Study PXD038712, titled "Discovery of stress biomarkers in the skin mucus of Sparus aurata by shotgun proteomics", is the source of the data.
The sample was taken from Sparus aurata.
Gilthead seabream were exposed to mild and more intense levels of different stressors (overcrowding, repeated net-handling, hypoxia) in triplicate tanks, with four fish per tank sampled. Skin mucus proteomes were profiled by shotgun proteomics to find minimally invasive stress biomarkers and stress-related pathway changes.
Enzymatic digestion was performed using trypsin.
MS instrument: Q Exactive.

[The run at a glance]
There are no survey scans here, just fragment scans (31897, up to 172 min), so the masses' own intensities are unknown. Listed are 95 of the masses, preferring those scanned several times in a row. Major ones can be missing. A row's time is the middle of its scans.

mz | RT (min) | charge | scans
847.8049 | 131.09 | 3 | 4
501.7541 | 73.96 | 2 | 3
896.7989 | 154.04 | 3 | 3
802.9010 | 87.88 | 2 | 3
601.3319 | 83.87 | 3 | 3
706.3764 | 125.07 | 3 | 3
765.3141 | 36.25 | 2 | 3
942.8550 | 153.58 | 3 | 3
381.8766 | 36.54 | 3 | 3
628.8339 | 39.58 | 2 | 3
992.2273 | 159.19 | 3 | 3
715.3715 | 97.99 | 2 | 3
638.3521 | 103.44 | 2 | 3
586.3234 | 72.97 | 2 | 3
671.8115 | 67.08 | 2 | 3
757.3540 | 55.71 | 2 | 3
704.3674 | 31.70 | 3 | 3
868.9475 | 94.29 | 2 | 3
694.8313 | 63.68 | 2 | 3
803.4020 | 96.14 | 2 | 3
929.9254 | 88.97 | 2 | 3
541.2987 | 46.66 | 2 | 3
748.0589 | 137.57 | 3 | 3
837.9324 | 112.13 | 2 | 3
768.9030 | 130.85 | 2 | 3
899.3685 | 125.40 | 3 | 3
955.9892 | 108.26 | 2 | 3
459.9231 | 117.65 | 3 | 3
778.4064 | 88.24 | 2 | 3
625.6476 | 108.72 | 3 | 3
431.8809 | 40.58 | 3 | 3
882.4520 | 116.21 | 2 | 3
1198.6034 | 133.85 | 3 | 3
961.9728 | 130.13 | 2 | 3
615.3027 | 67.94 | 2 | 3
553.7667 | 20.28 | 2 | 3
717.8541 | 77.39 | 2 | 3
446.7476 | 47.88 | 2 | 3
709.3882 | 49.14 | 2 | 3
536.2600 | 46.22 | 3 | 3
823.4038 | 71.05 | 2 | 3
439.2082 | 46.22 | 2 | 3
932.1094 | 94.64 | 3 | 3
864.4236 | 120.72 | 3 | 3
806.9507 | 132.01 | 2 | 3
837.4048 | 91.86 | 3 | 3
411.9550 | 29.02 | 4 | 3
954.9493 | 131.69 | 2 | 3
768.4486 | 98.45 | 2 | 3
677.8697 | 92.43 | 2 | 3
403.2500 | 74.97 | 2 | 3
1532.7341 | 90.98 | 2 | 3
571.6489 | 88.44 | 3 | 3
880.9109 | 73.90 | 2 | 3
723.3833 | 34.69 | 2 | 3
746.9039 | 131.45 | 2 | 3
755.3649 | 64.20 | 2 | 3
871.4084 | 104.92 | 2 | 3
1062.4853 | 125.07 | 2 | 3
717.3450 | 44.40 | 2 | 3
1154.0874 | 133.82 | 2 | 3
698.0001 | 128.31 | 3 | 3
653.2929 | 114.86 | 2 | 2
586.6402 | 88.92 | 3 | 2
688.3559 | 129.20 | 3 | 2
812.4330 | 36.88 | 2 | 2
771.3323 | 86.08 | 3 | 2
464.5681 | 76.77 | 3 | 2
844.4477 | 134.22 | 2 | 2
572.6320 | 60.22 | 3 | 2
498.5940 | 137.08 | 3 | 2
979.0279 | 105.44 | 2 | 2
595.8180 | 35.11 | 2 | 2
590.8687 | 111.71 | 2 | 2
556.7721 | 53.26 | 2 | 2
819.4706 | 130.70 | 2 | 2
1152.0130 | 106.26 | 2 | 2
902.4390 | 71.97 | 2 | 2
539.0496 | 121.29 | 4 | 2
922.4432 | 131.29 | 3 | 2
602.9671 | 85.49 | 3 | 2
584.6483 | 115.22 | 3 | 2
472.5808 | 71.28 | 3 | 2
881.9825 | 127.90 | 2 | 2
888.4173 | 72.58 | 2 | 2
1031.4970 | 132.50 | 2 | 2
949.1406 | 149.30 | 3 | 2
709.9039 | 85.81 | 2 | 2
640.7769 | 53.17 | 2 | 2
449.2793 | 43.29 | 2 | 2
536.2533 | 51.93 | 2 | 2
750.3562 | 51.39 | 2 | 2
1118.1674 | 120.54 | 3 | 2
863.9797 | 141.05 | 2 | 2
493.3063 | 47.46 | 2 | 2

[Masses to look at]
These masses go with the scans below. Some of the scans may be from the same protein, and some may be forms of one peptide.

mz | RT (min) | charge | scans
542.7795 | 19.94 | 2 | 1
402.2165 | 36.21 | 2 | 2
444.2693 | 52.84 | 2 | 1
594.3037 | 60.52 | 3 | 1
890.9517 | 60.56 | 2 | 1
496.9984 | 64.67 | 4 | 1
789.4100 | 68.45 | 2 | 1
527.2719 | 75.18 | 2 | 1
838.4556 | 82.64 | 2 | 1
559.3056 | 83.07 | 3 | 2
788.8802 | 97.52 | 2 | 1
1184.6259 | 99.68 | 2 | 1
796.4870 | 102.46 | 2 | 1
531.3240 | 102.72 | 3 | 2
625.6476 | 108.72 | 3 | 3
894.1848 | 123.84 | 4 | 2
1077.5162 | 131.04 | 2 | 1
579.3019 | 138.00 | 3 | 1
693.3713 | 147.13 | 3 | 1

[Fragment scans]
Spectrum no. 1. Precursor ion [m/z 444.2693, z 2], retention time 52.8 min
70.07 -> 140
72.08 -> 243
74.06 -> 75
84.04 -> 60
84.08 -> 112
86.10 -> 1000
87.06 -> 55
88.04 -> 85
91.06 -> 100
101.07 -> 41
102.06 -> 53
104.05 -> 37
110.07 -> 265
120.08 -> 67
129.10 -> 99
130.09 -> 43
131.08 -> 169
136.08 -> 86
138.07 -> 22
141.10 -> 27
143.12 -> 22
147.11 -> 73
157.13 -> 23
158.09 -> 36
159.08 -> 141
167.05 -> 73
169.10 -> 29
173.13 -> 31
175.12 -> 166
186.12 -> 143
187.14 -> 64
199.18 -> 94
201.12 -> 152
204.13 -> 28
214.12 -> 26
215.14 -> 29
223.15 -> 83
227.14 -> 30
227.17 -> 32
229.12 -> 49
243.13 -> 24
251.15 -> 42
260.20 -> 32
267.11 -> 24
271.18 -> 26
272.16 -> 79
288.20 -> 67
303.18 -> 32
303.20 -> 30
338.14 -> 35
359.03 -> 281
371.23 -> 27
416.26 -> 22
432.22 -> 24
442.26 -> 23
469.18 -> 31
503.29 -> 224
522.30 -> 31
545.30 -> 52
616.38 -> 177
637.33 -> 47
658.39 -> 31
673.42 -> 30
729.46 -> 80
Proposed peptides:
  SALLSQIR [high]
Ion assignments:
y1: 175.12
y2: 288.20
y3: 416.26
y4: 503.29
y5: 616.38
y6: 729.46
b2: 159.08
b3: 272.16
y1-NH3: 158.09
y2-NH3: 271.18
a2: 131.08
LLSQ internal: 442.26
Q-NH3 immonium: 84.04
L/I immonium: 86.10
Q immonium: 101.07

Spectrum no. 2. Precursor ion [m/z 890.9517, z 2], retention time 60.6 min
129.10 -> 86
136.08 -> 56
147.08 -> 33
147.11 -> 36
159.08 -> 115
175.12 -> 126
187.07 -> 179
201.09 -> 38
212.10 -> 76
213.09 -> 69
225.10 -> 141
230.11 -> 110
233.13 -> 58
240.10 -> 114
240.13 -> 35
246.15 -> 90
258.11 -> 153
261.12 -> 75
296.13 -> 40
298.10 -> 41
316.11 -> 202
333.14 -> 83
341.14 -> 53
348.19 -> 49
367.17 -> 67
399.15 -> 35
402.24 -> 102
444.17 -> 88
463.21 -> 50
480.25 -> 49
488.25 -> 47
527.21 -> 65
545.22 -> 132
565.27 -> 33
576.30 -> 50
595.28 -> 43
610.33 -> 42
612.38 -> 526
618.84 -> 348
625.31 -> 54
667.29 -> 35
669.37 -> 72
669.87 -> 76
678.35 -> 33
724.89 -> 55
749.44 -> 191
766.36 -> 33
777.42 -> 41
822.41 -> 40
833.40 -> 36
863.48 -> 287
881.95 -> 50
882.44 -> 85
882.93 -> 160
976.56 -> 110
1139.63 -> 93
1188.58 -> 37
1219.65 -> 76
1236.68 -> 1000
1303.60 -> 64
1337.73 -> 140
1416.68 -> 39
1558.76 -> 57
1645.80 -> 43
Proposed peptides:
  DAEQTPYINHPIGVAR [high]
Ion assignments:
y1: 175.12
y2: 246.15
y4: 402.24
y6: 612.38
y7: 749.44
y8: 863.48
y9: 976.56
y10: 1139.63
y11: 1236.68
y11²⁺: 618.84
y12: 1337.73
y12²⁺: 669.37
b2: 187.07
b3: 316.11
b4: 444.17
b5: 545.22
y11-NH3: 1219.65
y11-NH3²⁺: 610.33
y13-NH3²⁺: 724.89
b3-H2O: 298.10
b5-H2O: 527.21
a2: 159.08
precursor-H2O²⁺: 881.95
AE internal: 201.09
QT-H2O internal: 212.10
QT internal: 230.11
PY-CO internal: 233.13
EQ-H2O internal: 240.10
EQ internal: 258.11
PY internal: 261.12
PYIN internal: 488.25
PYINH internal: 625.31
Y immonium: 136.08
y12²⁺ M+1: 669.87
precursor-H2O²⁺ M+1: 882.44
Another precursor seems to contribute: HSAAIDNLQEQLDNSK, 2+, precursor 891.93. Ions: y1 147.11, b2 225.10, b3 296.13, y3 348.19, b4 367.17, y4 463.21, b5 480.25, y5 576.30, b6 595.28, b8 822.41, y7 833.40, y10 1188.58, y11 1303.60, y12 1416.68, y14 1558.76, y15 1645.80

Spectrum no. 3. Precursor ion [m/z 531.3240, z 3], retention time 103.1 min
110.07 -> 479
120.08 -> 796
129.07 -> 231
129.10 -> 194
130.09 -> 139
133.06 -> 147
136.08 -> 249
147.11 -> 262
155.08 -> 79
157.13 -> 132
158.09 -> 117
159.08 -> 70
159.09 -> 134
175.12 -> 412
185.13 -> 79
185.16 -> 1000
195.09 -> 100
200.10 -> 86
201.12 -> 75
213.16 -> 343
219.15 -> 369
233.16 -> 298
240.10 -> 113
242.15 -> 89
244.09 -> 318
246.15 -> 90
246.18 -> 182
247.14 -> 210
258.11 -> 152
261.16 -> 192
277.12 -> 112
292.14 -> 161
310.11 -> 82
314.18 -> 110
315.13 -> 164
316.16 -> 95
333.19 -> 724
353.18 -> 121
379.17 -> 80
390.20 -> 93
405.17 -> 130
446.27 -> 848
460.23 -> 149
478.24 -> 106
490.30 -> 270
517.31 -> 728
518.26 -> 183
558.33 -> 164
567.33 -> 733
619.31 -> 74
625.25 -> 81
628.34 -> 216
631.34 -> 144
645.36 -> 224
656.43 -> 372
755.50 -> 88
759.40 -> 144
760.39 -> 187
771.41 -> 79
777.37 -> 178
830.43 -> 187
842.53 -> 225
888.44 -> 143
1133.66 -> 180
Proposed peptides:
  IVFVPGHSVPLTVVK [high]
Ion assignments:
y1: 147.11
y2: 246.18
y6: 656.43
y7: 755.50
y8: 842.53
y9²⁺: 490.30
y11: 1133.66
y11²⁺: 567.33
b2: 213.16
y1-H2O: 129.10
y1-NH3: 130.09
y11-H2O²⁺: 558.33
a2: 185.16
PGH internal: 292.14
PGHS internal: 379.17
PGHSV internal: 478.24
H immonium: 110.07
F immonium: 120.08
Another precursor seems to contribute: LFEQLAGADQAISAR, 3+, precursor 530.61. Ions: y1 175.12, y2 246.15, b2 261.16, y3 333.19, b3 390.20, y4 446.27, y5 517.31, b4 518.26, b5 631.34, y6 645.36, b7 759.40, y7 760.39, b8 830.43

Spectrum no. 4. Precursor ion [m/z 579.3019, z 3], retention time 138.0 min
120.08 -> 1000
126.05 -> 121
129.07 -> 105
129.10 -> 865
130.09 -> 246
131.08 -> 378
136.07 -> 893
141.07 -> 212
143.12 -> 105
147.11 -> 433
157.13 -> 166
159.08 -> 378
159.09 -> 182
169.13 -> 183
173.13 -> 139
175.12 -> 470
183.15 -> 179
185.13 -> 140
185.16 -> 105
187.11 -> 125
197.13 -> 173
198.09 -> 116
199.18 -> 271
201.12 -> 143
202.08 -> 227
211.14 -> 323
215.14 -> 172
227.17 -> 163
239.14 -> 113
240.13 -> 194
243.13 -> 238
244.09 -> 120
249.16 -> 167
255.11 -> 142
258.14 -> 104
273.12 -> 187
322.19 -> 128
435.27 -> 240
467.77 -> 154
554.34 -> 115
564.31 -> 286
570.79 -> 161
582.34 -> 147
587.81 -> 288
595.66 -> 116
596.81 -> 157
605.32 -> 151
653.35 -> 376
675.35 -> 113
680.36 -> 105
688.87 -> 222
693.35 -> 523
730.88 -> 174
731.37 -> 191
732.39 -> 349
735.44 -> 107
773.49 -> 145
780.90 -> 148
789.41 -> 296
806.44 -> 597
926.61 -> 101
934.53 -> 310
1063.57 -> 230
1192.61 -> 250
Proposed peptides:
  GTNSALEEKLEELFR [high]
Ion assignments:
y1: 175.12
y2: 322.19
y3: 435.27
y4: 564.31
y5: 693.35
y6: 806.44
y7: 934.53
y7²⁺: 467.77
y8: 1063.57
y9: 1192.61
y9²⁺: 596.81
y10²⁺: 653.35
y11²⁺: 688.87
y12²⁺: 732.39
y13²⁺: 789.41
b2: 159.08
b3: 273.12
y5-H2O: 675.35
y9-H2O²⁺: 587.81
y11-NH3²⁺: 680.36
y13-NH3²⁺: 780.90
b2-H2O: 141.07
b3-H2O: 255.11
a2: 131.08
AL-CO internal: 157.13
AL internal: 185.13
NS internal: 202.08
LE-CO internal: 215.14
EK-H2O internal: 240.13
LE internal: 243.13
EK internal: 258.14
F immonium: 120.08

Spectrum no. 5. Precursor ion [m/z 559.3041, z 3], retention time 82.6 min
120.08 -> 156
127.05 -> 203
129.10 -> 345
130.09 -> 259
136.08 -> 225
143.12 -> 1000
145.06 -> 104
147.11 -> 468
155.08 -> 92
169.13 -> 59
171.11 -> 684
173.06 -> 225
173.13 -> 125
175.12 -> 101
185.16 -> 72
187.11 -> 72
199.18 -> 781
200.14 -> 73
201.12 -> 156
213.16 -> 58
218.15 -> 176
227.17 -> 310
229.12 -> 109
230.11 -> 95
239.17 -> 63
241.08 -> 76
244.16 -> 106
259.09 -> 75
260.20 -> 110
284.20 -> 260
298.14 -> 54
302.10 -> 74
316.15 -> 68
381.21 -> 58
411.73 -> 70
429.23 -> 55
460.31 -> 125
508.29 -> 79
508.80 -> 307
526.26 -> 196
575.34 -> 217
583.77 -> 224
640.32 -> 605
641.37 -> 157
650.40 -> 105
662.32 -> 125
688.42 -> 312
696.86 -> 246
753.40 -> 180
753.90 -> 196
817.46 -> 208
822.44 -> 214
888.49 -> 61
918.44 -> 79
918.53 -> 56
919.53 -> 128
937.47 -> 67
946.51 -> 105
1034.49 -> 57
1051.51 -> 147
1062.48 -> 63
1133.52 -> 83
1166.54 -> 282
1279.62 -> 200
Proposed peptides:
  AVLILDNDGDRLYAK [high]
Ion assignments:
y1: 147.11
y2: 218.15
y3: 381.21
y5: 650.40
y7: 822.44
y7²⁺: 411.73
y8: 937.47
y9: 1051.51
y9²⁺: 526.26
y10: 1166.54
y10²⁺: 583.77
y11: 1279.62
y11²⁺: 640.32
y12²⁺: 696.86
y13²⁺: 753.40
b2: 171.11
b3: 284.20
y1-H2O: 129.10
y1-NH3: 130.09
y2-H2O: 200.14
y2-NH3: 201.12
y9-NH3: 1034.49
a2: 143.12
DG-CO internal: 145.06
DG internal: 173.06
VL-CO internal: 185.16
LI-CO internal: 199.18
VL internal: 213.16
LI internal: 227.17
LD internal: 229.12
Y immonium: 136.08
y13²⁺ M+1: 753.90

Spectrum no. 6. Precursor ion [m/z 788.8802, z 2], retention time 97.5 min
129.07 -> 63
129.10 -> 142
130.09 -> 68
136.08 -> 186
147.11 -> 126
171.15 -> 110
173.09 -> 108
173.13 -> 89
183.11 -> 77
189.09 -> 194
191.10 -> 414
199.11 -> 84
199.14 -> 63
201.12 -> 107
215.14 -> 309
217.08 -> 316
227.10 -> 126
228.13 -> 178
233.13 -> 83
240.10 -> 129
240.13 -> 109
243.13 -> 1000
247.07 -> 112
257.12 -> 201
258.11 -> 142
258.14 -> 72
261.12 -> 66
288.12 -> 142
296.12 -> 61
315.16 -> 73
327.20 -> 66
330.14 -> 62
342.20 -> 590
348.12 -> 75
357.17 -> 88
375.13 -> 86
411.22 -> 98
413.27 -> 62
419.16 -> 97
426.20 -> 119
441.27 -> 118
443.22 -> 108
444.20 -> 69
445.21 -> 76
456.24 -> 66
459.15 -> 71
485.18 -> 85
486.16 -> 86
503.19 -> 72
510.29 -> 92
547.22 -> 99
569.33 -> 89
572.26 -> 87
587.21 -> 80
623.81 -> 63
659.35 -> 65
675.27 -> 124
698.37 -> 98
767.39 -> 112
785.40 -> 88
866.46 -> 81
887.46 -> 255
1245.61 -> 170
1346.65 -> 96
Proposed peptides:
  LEVVQESVQQMDTA [high]
Ion assignments:
y2: 191.10
b2: 243.13
b3: 342.20
b4: 441.27
b5: 569.33
b6: 698.37
b7: 785.40
y2-H2O: 173.09
y3-H2O: 288.12
y4-H2O: 419.16
y5-H2O: 547.22
y6-H2O: 675.27
b7-H2O: 767.39
b8-H2O: 866.46
a2: 215.14
a4: 413.27
VV-CO internal: 171.15
ES-CO internal: 189.09
VV internal: 199.14
ES internal: 217.08
VQ internal: 228.13
QE-H2O internal: 240.10
MD internal: 247.07
QQ internal: 257.12
QE internal: 258.11
SVQ internal: 315.16
VVQ internal: 327.20
MDT internal: 348.12
VQE internal: 357.17
QMD internal: 375.13
SVQQ internal: 443.22
VQES internal: 444.20
EVVQ internal: 456.24
QQMD internal: 503.19

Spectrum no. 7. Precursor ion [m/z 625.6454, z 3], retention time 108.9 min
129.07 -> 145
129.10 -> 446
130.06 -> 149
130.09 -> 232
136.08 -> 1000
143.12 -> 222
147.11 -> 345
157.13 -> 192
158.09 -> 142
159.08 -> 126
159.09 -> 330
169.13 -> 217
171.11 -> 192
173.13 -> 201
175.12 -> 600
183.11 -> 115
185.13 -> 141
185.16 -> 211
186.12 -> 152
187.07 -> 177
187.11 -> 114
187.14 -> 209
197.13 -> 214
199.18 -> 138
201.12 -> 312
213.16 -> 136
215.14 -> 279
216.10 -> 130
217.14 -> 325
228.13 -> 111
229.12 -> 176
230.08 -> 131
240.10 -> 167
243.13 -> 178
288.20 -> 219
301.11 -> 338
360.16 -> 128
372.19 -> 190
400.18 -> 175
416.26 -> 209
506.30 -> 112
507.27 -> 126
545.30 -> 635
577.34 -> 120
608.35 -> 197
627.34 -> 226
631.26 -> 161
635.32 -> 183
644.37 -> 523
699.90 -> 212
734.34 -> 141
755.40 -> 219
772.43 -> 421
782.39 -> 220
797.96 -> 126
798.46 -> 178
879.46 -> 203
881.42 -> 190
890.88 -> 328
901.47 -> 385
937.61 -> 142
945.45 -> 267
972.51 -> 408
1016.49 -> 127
Proposed peptides:
  ADNVLTGTMAEQVEQIR [high]
Ion assignments:
y1: 175.12
y2: 288.20
y3: 416.26
y4: 545.30
y5: 644.37
y6: 772.43
y7: 901.47
y8: 972.51
b2: 187.07
b3: 301.11
b4: 400.18
y1-NH3: 158.09
y6-NH3: 755.40
a2: 159.08
a4: 372.19

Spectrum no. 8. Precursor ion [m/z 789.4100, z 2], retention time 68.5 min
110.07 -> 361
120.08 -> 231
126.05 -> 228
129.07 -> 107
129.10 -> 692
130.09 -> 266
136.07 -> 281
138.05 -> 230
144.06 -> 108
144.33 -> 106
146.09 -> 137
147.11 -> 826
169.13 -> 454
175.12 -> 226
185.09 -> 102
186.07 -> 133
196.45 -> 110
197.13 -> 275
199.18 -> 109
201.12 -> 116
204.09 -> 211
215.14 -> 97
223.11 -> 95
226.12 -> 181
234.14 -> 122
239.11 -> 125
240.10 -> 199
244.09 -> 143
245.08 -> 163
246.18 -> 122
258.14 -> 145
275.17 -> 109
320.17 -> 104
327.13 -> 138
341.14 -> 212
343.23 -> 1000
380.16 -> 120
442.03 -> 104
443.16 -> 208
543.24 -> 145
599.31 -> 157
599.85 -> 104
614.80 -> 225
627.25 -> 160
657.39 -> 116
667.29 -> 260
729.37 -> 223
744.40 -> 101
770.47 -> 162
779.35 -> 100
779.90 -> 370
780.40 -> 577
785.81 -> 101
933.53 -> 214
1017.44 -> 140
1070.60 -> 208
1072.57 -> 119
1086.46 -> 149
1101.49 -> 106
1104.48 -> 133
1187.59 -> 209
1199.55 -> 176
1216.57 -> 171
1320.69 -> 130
Proposed peptides:
  QQSYHYLNSLPVK picked at isotope +1 [high]
Ion assignments:
y1: 147.11
y2: 246.18
y3: 343.23
y6: 657.39
y7: 770.47
y8: 933.53
y9: 1070.60
y11: 1320.69
y1-H2O: 129.10
y1-NH3: 130.09
b2-H2O: 239.11
b2-NH3: 240.10
b3-NH3: 327.13
b5-NH3: 627.25
b8-NH3: 1017.44
b9-NH3: 1104.48
b10-H2O: 1216.57
precursor-H2O²⁺: 779.90
precursor-NH3²⁺: 780.40
PV-CO internal: 169.13
PV internal: 197.13
SL internal: 201.12
H immonium: 110.07
Y immonium: 136.07

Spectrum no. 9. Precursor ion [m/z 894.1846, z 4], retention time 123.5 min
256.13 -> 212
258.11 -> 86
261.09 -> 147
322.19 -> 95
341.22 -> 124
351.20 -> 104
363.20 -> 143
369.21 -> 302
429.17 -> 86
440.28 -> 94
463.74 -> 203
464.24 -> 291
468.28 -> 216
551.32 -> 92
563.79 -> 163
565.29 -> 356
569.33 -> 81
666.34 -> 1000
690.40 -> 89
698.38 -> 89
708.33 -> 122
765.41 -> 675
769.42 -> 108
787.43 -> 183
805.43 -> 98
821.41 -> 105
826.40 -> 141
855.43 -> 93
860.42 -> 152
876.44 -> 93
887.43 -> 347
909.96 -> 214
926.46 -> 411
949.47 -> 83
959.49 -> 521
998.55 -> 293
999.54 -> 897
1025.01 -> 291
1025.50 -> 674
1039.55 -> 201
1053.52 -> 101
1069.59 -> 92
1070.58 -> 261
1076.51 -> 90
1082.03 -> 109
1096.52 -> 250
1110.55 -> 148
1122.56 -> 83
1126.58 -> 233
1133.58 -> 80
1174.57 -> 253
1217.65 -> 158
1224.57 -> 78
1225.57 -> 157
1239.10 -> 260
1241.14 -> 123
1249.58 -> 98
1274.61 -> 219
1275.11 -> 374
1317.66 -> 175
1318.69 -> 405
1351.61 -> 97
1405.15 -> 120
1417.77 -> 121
Proposed peptides: unassigned

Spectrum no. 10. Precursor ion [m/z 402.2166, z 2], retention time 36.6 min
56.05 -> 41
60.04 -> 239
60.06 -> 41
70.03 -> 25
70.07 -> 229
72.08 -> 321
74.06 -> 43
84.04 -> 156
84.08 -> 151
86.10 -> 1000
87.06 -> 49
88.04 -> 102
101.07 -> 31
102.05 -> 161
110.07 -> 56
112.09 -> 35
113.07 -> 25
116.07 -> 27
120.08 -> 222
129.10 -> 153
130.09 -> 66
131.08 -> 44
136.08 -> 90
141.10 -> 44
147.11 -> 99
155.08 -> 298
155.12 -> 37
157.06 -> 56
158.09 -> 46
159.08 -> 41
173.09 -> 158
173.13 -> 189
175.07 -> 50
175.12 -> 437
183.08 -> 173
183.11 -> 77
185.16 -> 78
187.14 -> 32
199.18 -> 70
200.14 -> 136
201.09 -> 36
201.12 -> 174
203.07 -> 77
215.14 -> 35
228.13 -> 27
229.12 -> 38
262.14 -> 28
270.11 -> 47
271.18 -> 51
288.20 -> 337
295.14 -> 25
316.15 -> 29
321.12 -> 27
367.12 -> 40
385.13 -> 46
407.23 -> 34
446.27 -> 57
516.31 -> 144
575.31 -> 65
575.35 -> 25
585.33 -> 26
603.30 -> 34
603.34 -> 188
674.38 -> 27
Proposed peptides:
  EASDLLR [fairly high]
Ion assignments:
y1: 175.12
y2: 288.20
y4: 516.31
y5: 603.34
y6: 674.38
b2: 201.09
y1-NH3: 158.09
y2-NH3: 271.18
y5-H2O: 585.33
b2-H2O: 183.08
b3-H2O: 270.11
b4-H2O: 385.13
a1: 102.05
a2: 173.09
AS-CO internal: 131.08
AS internal: 159.08
SD-CO internal: 175.07
DL-CO internal: 201.12
SD internal: 203.07
DL internal: 229.12
SDL internal: 316.15
S immonium: 60.04
E-H2O immonium: 84.04
L/I immonium: 86.10
D immonium: 88.04
R-NH3 immonium: 112.09

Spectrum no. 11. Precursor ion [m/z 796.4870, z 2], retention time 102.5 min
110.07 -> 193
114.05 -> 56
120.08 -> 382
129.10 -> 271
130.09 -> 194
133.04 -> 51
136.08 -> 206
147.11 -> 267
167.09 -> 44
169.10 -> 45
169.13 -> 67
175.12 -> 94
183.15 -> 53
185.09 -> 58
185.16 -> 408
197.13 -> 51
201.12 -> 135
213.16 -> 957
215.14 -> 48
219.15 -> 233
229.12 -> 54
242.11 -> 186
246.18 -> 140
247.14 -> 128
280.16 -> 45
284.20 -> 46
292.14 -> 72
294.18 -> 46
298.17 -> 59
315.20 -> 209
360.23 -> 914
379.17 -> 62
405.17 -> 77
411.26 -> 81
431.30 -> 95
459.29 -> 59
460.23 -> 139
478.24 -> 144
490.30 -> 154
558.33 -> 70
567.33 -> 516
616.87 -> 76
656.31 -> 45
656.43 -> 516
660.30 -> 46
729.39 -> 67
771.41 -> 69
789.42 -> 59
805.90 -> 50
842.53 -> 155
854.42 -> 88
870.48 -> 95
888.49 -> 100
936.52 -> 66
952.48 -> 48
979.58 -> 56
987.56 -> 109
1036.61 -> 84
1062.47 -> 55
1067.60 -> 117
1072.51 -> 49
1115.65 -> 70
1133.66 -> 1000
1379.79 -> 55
The same neutral mass as scan 3, at another charge. The peaks in common include that scan's b2, y1, y2, y6, y8, y9²⁺, y11 and y11²⁺.
Proposed peptides:
  IVFVPGHSVPLTVVK [fairly high]
Ion assignments:
y1: 147.11
y2: 246.18
y6: 656.43
y8: 842.53
y9: 979.58
y9²⁺: 490.30
y10: 1036.61
y11: 1133.66
y11²⁺: 567.33
y12²⁺: 616.87
y13: 1379.79
b2: 213.16
b3: 360.23
b4: 459.29
b9: 936.52
y1-H2O: 129.10
y1-NH3: 130.09
y11-H2O: 1115.65
y11-H2O²⁺: 558.33
a2: 185.16
a4: 431.30
VP-CO internal: 169.13
VP internal: 197.13
TV internal: 201.12
LT internal: 215.14
VF-CO internal: 219.15
VF internal: 247.14
PGH internal: 292.14
PGHS internal: 379.17
VPLT internal: 411.26
PGHSV internal: 478.24
H immonium: 110.07
F immonium: 120.08

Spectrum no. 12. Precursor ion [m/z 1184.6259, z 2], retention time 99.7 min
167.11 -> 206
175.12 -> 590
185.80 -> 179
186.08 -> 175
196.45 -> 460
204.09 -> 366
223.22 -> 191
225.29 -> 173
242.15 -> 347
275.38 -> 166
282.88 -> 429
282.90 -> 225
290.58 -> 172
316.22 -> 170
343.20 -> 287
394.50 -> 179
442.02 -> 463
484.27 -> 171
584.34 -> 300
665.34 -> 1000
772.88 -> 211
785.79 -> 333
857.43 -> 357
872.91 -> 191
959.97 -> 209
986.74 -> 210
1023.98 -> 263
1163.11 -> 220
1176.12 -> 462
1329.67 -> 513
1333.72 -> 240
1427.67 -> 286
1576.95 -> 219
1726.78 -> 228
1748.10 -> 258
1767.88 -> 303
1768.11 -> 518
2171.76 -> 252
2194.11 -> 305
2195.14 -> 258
Proposed peptides:
  IQTLQLQVDEAEERELAVQR [fairly high]
Ion assignments:
y1: 175.12
y11: 1329.67
y11²⁺: 665.34
b2: 242.15
b3: 343.20
b5: 584.34
b19: 2194.11
y12-NH3: 1427.67
y15-NH3: 1767.88
precursor-NH3²⁺: 1176.12

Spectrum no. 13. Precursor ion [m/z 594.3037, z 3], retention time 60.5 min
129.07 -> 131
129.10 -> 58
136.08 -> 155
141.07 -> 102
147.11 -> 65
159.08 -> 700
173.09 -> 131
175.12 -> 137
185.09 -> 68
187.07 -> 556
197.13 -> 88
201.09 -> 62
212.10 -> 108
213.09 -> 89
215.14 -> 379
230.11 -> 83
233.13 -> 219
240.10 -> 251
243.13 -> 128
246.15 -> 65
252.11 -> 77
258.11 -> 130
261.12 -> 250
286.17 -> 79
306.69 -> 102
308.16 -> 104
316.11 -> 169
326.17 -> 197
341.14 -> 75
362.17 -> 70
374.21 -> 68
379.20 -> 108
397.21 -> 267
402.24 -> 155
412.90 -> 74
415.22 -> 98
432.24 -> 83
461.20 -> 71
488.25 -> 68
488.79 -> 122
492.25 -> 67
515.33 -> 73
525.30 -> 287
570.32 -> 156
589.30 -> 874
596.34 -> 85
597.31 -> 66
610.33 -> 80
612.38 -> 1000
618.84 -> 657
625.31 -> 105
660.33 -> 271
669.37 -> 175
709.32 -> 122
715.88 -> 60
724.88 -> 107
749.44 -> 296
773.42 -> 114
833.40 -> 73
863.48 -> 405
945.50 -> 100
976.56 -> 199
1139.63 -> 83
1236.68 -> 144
Same neutral mass as scan 2, at another charge and at about the same time. Recurring here: scan 2's y6, y7, y8, y9, y10, y11, y11²⁺ and y12²⁺.
Proposed peptides:
  DAEQTPYINHPIGVAR [high]
Ion assignments:
y1: 175.12
y2: 246.15
y4: 402.24
y5: 515.33
y6: 612.38
y6²⁺: 306.69
y7: 749.44
y8: 863.48
y8²⁺: 432.24
y9: 976.56
y9²⁺: 488.79
y10: 1139.63
y10²⁺: 570.32
y11: 1236.68
y11²⁺: 618.84
y12²⁺: 669.37
b2: 187.07
b3: 316.11
y11-NH3²⁺: 610.33
y13-NH3²⁺: 724.88
a2: 159.08
AE-CO internal: 173.09
AE internal: 201.09
QT-H2O internal: 212.10
QT internal: 230.11
PY-CO internal: 233.13
EQ-H2O internal: 240.10
NH internal: 252.11
EQ internal: 258.11
PY internal: 261.12
TPY internal: 362.17
PYI internal: 374.21
PYIN internal: 488.25
PYINH internal: 625.31
Y immonium: 136.08

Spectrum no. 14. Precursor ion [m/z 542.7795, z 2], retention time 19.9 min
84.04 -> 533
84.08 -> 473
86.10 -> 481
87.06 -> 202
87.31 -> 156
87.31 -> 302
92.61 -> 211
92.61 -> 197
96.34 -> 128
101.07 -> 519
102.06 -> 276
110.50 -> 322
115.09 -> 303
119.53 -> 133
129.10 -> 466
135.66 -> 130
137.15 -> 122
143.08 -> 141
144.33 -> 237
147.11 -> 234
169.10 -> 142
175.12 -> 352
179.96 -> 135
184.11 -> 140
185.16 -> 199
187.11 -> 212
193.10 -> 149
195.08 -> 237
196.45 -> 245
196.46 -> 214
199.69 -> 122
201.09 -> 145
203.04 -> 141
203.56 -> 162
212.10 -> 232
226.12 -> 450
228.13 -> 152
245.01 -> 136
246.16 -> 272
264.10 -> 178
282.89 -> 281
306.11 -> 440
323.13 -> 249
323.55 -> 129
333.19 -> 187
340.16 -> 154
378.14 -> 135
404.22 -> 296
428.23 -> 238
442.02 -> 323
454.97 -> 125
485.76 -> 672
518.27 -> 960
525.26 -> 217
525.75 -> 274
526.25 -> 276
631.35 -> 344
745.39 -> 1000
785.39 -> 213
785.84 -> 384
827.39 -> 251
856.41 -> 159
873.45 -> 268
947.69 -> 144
Proposed peptides:
  NPQNLNASAR [high]
Ion assignments:
y1: 175.12
y2: 246.16
y3: 333.19
y4: 404.22
y5: 518.27
y6: 631.35
y7: 745.39
y8: 873.45
y9²⁺: 485.76
b2: 212.10
b3: 340.16
y8-H2O²⁺: 428.23
b2-NH3: 195.08
b3-NH3: 323.13
a1: 87.06
a2: 184.11
Q-NH3 immonium: 84.04
L/I immonium: 86.10
Q immonium: 101.07

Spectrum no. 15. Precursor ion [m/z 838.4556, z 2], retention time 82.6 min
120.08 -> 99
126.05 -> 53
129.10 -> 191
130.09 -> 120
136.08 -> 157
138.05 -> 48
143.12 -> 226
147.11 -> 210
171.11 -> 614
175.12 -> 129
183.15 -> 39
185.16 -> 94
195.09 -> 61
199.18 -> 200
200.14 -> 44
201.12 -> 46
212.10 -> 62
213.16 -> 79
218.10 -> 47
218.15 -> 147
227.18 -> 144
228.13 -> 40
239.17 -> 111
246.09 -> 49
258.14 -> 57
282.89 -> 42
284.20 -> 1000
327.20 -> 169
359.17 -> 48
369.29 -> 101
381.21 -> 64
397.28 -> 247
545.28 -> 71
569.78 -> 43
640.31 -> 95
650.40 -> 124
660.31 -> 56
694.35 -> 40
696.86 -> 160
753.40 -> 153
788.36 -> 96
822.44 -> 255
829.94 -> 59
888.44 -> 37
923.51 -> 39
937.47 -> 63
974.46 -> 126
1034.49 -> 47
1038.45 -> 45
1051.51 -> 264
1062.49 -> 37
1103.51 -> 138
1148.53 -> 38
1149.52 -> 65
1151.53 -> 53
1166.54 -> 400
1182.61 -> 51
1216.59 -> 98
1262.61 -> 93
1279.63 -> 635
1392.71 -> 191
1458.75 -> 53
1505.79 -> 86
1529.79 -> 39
The same neutral mass as scan 5, at another charge and at about the same time. The peaks in common include scan 5's y7, y8, y9, y10, y11, y11²⁺, y12²⁺ and y13²⁺.
Proposed peptides:
  AVLILDNDGDRLYAK [high]
Ion assignments:
y1: 147.11
y2: 218.15
y3: 381.21
y5: 650.40
y7: 822.44
y8: 937.47
y9: 1051.51
y10: 1166.54
y11: 1279.63
y11²⁺: 640.31
y12: 1392.71
y12²⁺: 696.86
y13: 1505.79
y13²⁺: 753.40
b2: 171.11
b3: 284.20
b4: 397.28
b11: 1182.61
b13: 1458.75
b14: 1529.79
y1-H2O: 129.10
y1-NH3: 130.09
y2-H2O: 200.14
y2-NH3: 201.12
y9-NH3: 1034.49
y10-H2O: 1148.53
y10-NH3: 1149.52
y11-NH3: 1262.61
a2: 143.12
a4: 369.29
precursor-NH3²⁺: 829.94
LI-CO internal: 199.18
LI internal: 227.18
Y immonium: 136.08
Another precursor seems to contribute: LVNMLESVQDNQQR, 2+, precursor 837.42. Ions: y1 175.12, b2 213.16, b3 327.20, y4 545.28, y5 660.31, y6 788.36, y8 974.46, y9 1103.51, y10 1216.59

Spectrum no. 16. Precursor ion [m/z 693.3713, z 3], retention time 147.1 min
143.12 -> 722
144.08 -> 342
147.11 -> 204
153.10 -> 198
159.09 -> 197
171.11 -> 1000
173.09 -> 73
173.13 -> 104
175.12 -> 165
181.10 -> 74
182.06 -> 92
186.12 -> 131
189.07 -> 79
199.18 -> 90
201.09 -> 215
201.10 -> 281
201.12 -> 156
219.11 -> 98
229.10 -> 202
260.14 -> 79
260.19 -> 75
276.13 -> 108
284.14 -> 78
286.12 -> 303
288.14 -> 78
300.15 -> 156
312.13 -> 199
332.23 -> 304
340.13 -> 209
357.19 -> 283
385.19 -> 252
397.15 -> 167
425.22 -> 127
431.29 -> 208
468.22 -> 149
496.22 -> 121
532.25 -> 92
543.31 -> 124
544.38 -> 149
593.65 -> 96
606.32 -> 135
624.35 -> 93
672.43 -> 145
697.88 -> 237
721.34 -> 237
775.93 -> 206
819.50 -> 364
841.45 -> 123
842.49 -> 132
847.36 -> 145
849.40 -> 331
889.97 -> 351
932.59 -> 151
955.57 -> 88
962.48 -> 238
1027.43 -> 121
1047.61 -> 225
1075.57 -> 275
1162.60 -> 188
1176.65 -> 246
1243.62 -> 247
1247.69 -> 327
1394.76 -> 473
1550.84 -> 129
Proposed peptides:
  VAEPMGVFAEDIFQLVGKK [high]
Ion assignments:
y1: 147.11
y3: 332.23
y4: 431.29
y5: 544.38
y6: 672.43
y7: 819.50
y8: 932.59
y9: 1047.61
y10: 1176.65
y11: 1247.69
y11²⁺: 624.35
y12: 1394.76
y12²⁺: 697.88
y14: 1550.84
y14²⁺: 775.93
y15²⁺: 841.45
y16²⁺: 889.97
y16³⁺: 593.65
b2: 171.11
b3: 300.15
b2-H2O: 153.10
a2: 143.12
AE-CO internal: 173.09
GK internal: 186.12
MG internal: 189.07
AE internal: 201.09
PM-CO internal: 201.10
FA internal: 219.11
PM internal: 229.10
FQ internal: 276.13
PMG internal: 286.12
MGV internal: 288.14
PMGV internal: 385.19
PMGVF internal: 532.25

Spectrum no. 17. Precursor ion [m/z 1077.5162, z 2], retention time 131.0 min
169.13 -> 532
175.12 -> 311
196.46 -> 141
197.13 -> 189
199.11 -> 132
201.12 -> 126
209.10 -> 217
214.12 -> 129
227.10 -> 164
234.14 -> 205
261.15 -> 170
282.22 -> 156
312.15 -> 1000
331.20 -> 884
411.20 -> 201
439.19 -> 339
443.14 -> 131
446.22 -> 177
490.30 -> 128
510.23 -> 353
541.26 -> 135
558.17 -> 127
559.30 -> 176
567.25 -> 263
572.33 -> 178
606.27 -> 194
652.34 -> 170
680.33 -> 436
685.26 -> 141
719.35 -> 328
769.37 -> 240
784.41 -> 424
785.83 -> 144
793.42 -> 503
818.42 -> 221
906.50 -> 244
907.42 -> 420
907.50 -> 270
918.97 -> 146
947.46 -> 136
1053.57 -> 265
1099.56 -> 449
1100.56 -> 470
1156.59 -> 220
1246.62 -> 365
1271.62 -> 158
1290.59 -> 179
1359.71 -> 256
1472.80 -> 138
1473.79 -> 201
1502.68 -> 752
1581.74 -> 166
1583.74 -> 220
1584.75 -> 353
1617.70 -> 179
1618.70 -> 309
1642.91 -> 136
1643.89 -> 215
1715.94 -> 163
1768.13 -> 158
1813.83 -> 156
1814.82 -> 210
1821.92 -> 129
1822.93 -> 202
Proposed peptides:
  EPLPVDPDDDIEVLTEDGGK picked at isotope +1 [high]
Ion assignments:
y3: 261.15
y6: 606.27
y7: 719.35
y8: 818.42
y9: 947.46
y12: 1290.59
y14: 1502.68
y15: 1617.70
y17: 1813.83
y17²⁺: 907.42
b2: 227.10
a2: 199.11
y15 M+1: 1618.70
y17 M+1: 1814.82

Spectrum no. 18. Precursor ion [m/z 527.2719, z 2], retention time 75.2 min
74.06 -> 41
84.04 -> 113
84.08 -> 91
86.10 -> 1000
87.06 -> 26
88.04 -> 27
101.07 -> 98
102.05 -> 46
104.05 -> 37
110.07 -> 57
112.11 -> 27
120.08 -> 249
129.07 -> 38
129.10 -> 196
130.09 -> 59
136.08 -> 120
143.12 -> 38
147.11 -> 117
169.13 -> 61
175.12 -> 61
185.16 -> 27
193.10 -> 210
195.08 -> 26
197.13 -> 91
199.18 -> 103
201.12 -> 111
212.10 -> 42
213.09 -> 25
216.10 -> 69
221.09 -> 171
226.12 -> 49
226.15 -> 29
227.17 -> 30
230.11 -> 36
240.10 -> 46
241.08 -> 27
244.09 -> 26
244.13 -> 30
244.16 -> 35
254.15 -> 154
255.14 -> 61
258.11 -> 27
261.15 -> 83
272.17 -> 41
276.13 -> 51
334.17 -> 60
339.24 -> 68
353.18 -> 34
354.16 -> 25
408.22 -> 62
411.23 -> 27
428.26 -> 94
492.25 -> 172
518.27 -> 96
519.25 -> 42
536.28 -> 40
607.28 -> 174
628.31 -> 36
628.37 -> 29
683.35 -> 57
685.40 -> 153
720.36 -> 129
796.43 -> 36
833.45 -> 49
Proposed peptides:
  QELFQFNK [high]
Ion assignments:
y1: 147.11
y2: 261.15
y3: 408.22
y4: 536.28
y5: 683.35
y6: 796.43
b2: 258.11
y1-H2O: 129.10
y1-NH3: 130.09
y2-NH3: 244.13
y4-NH3: 519.25
b2-H2O: 240.10
b2-NH3: 241.08
b3-H2O: 353.18
b3-NH3: 354.16
b5-H2O: 628.31
a1: 101.07
a2: 230.11
FQ internal: 276.13
E-H2O immonium: 84.04
K-NH3 immonium: 84.08
L/I immonium: 86.10
N immonium: 87.06
E immonium: 102.05
F immonium: 120.08

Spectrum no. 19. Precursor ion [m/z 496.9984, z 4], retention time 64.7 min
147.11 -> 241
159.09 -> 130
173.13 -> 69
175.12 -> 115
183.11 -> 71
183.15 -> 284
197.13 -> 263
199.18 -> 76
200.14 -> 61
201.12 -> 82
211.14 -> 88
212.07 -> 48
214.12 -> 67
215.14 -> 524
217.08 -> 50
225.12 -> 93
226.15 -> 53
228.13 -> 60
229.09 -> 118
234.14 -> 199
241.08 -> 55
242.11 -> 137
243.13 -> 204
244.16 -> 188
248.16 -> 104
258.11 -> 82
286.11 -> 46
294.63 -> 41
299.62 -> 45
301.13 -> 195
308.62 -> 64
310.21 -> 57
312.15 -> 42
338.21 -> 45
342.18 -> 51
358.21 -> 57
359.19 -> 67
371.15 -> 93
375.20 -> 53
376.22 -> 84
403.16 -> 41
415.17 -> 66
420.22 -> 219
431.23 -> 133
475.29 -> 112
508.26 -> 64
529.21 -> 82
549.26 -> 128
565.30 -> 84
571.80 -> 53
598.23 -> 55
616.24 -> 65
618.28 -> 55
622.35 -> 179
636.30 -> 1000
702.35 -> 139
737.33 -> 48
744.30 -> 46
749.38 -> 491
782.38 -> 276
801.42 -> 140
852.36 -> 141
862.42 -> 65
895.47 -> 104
Proposed peptides:
  YHNNSQVNNIVHSSFPK [high]
Ion assignments:
y1: 147.11
y2: 244.16
y5: 565.30
y6: 702.35
y7: 801.42
y10²⁺: 571.80
b2: 301.13
b3: 415.17
b4: 529.21
b5: 616.24
b5²⁺: 308.62
b6: 744.30
y2-H2O: 226.15
b5-H2O: 598.23
b5-H2O²⁺: 299.62

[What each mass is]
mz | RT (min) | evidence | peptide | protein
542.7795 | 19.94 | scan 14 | NPQNLNASAR | RARS1
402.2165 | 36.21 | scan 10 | EASDLLR | EF-hand domain-containing protein (A0A671W847)
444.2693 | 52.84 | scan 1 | SALLSQIR | WASL
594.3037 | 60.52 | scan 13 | DAEQTPYINHPIGVAR | HDDC3
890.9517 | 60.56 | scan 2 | DAEQTPYINHPIGVAR | HDDC3
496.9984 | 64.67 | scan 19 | YHNNSQVNNIVHSSFPK | WASL
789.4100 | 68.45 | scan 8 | QQSYHYLNSLPVK picked at isotope +1 | NPC2
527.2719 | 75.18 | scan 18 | QELFQFNK | LLGL2
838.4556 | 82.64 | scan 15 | AVLILDNDGDRLYAK | COPZ1
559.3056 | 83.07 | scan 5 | AVLILDNDGDRLYAK | COPZ1
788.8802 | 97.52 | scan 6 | LEVVQESVQQMDTA | Proteasome subunit beta (A0A671XE49)
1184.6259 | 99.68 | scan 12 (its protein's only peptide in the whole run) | IQTLQLQVDEAEERELAVQR | tpm4b (rests on one peptide)
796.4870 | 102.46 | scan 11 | IVFVPGHSVPLTVVK | RARS1
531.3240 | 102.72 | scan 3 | IVFVPGHSVPLTVVK | RARS1
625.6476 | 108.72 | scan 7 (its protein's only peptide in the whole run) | ADNVLTGTMAEQVEQIR | ISYNA1 (rests on one peptide)
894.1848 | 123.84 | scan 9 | unknown | -
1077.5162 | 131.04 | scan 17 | EPLPVDPDDDIEVLTEDGGK picked at isotope +1 | ATG16L1
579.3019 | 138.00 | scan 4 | GTNSALEEKLEELFR | HDDC3
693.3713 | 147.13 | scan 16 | VAEPMGVFAEDIFQLVGKK | NANS

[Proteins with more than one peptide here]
- Scans 1 and 19: 2 peptides of WASP like actin nucleation promoting factor (WASL, A0A671Z227). These scans cover residues 171-187 and 414-421 of its 515 residues.
- Scans 2, 4 and 13: 2 peptides of Guanosine-3',5'-bis(diphosphate) 3'-pyrophosphohydrolase MESH1 (HDDC3, A0A671U510). These scans cover residues 26-41 and 159-173 of its 179 residues.
- Scans 3, 11 and 14: 2 peptides of Arginine--tRNA ligase, cytoplasmic (RARS1, A0A671U902). These scans cover residues 39-48 and 371-385 of its 668 residues.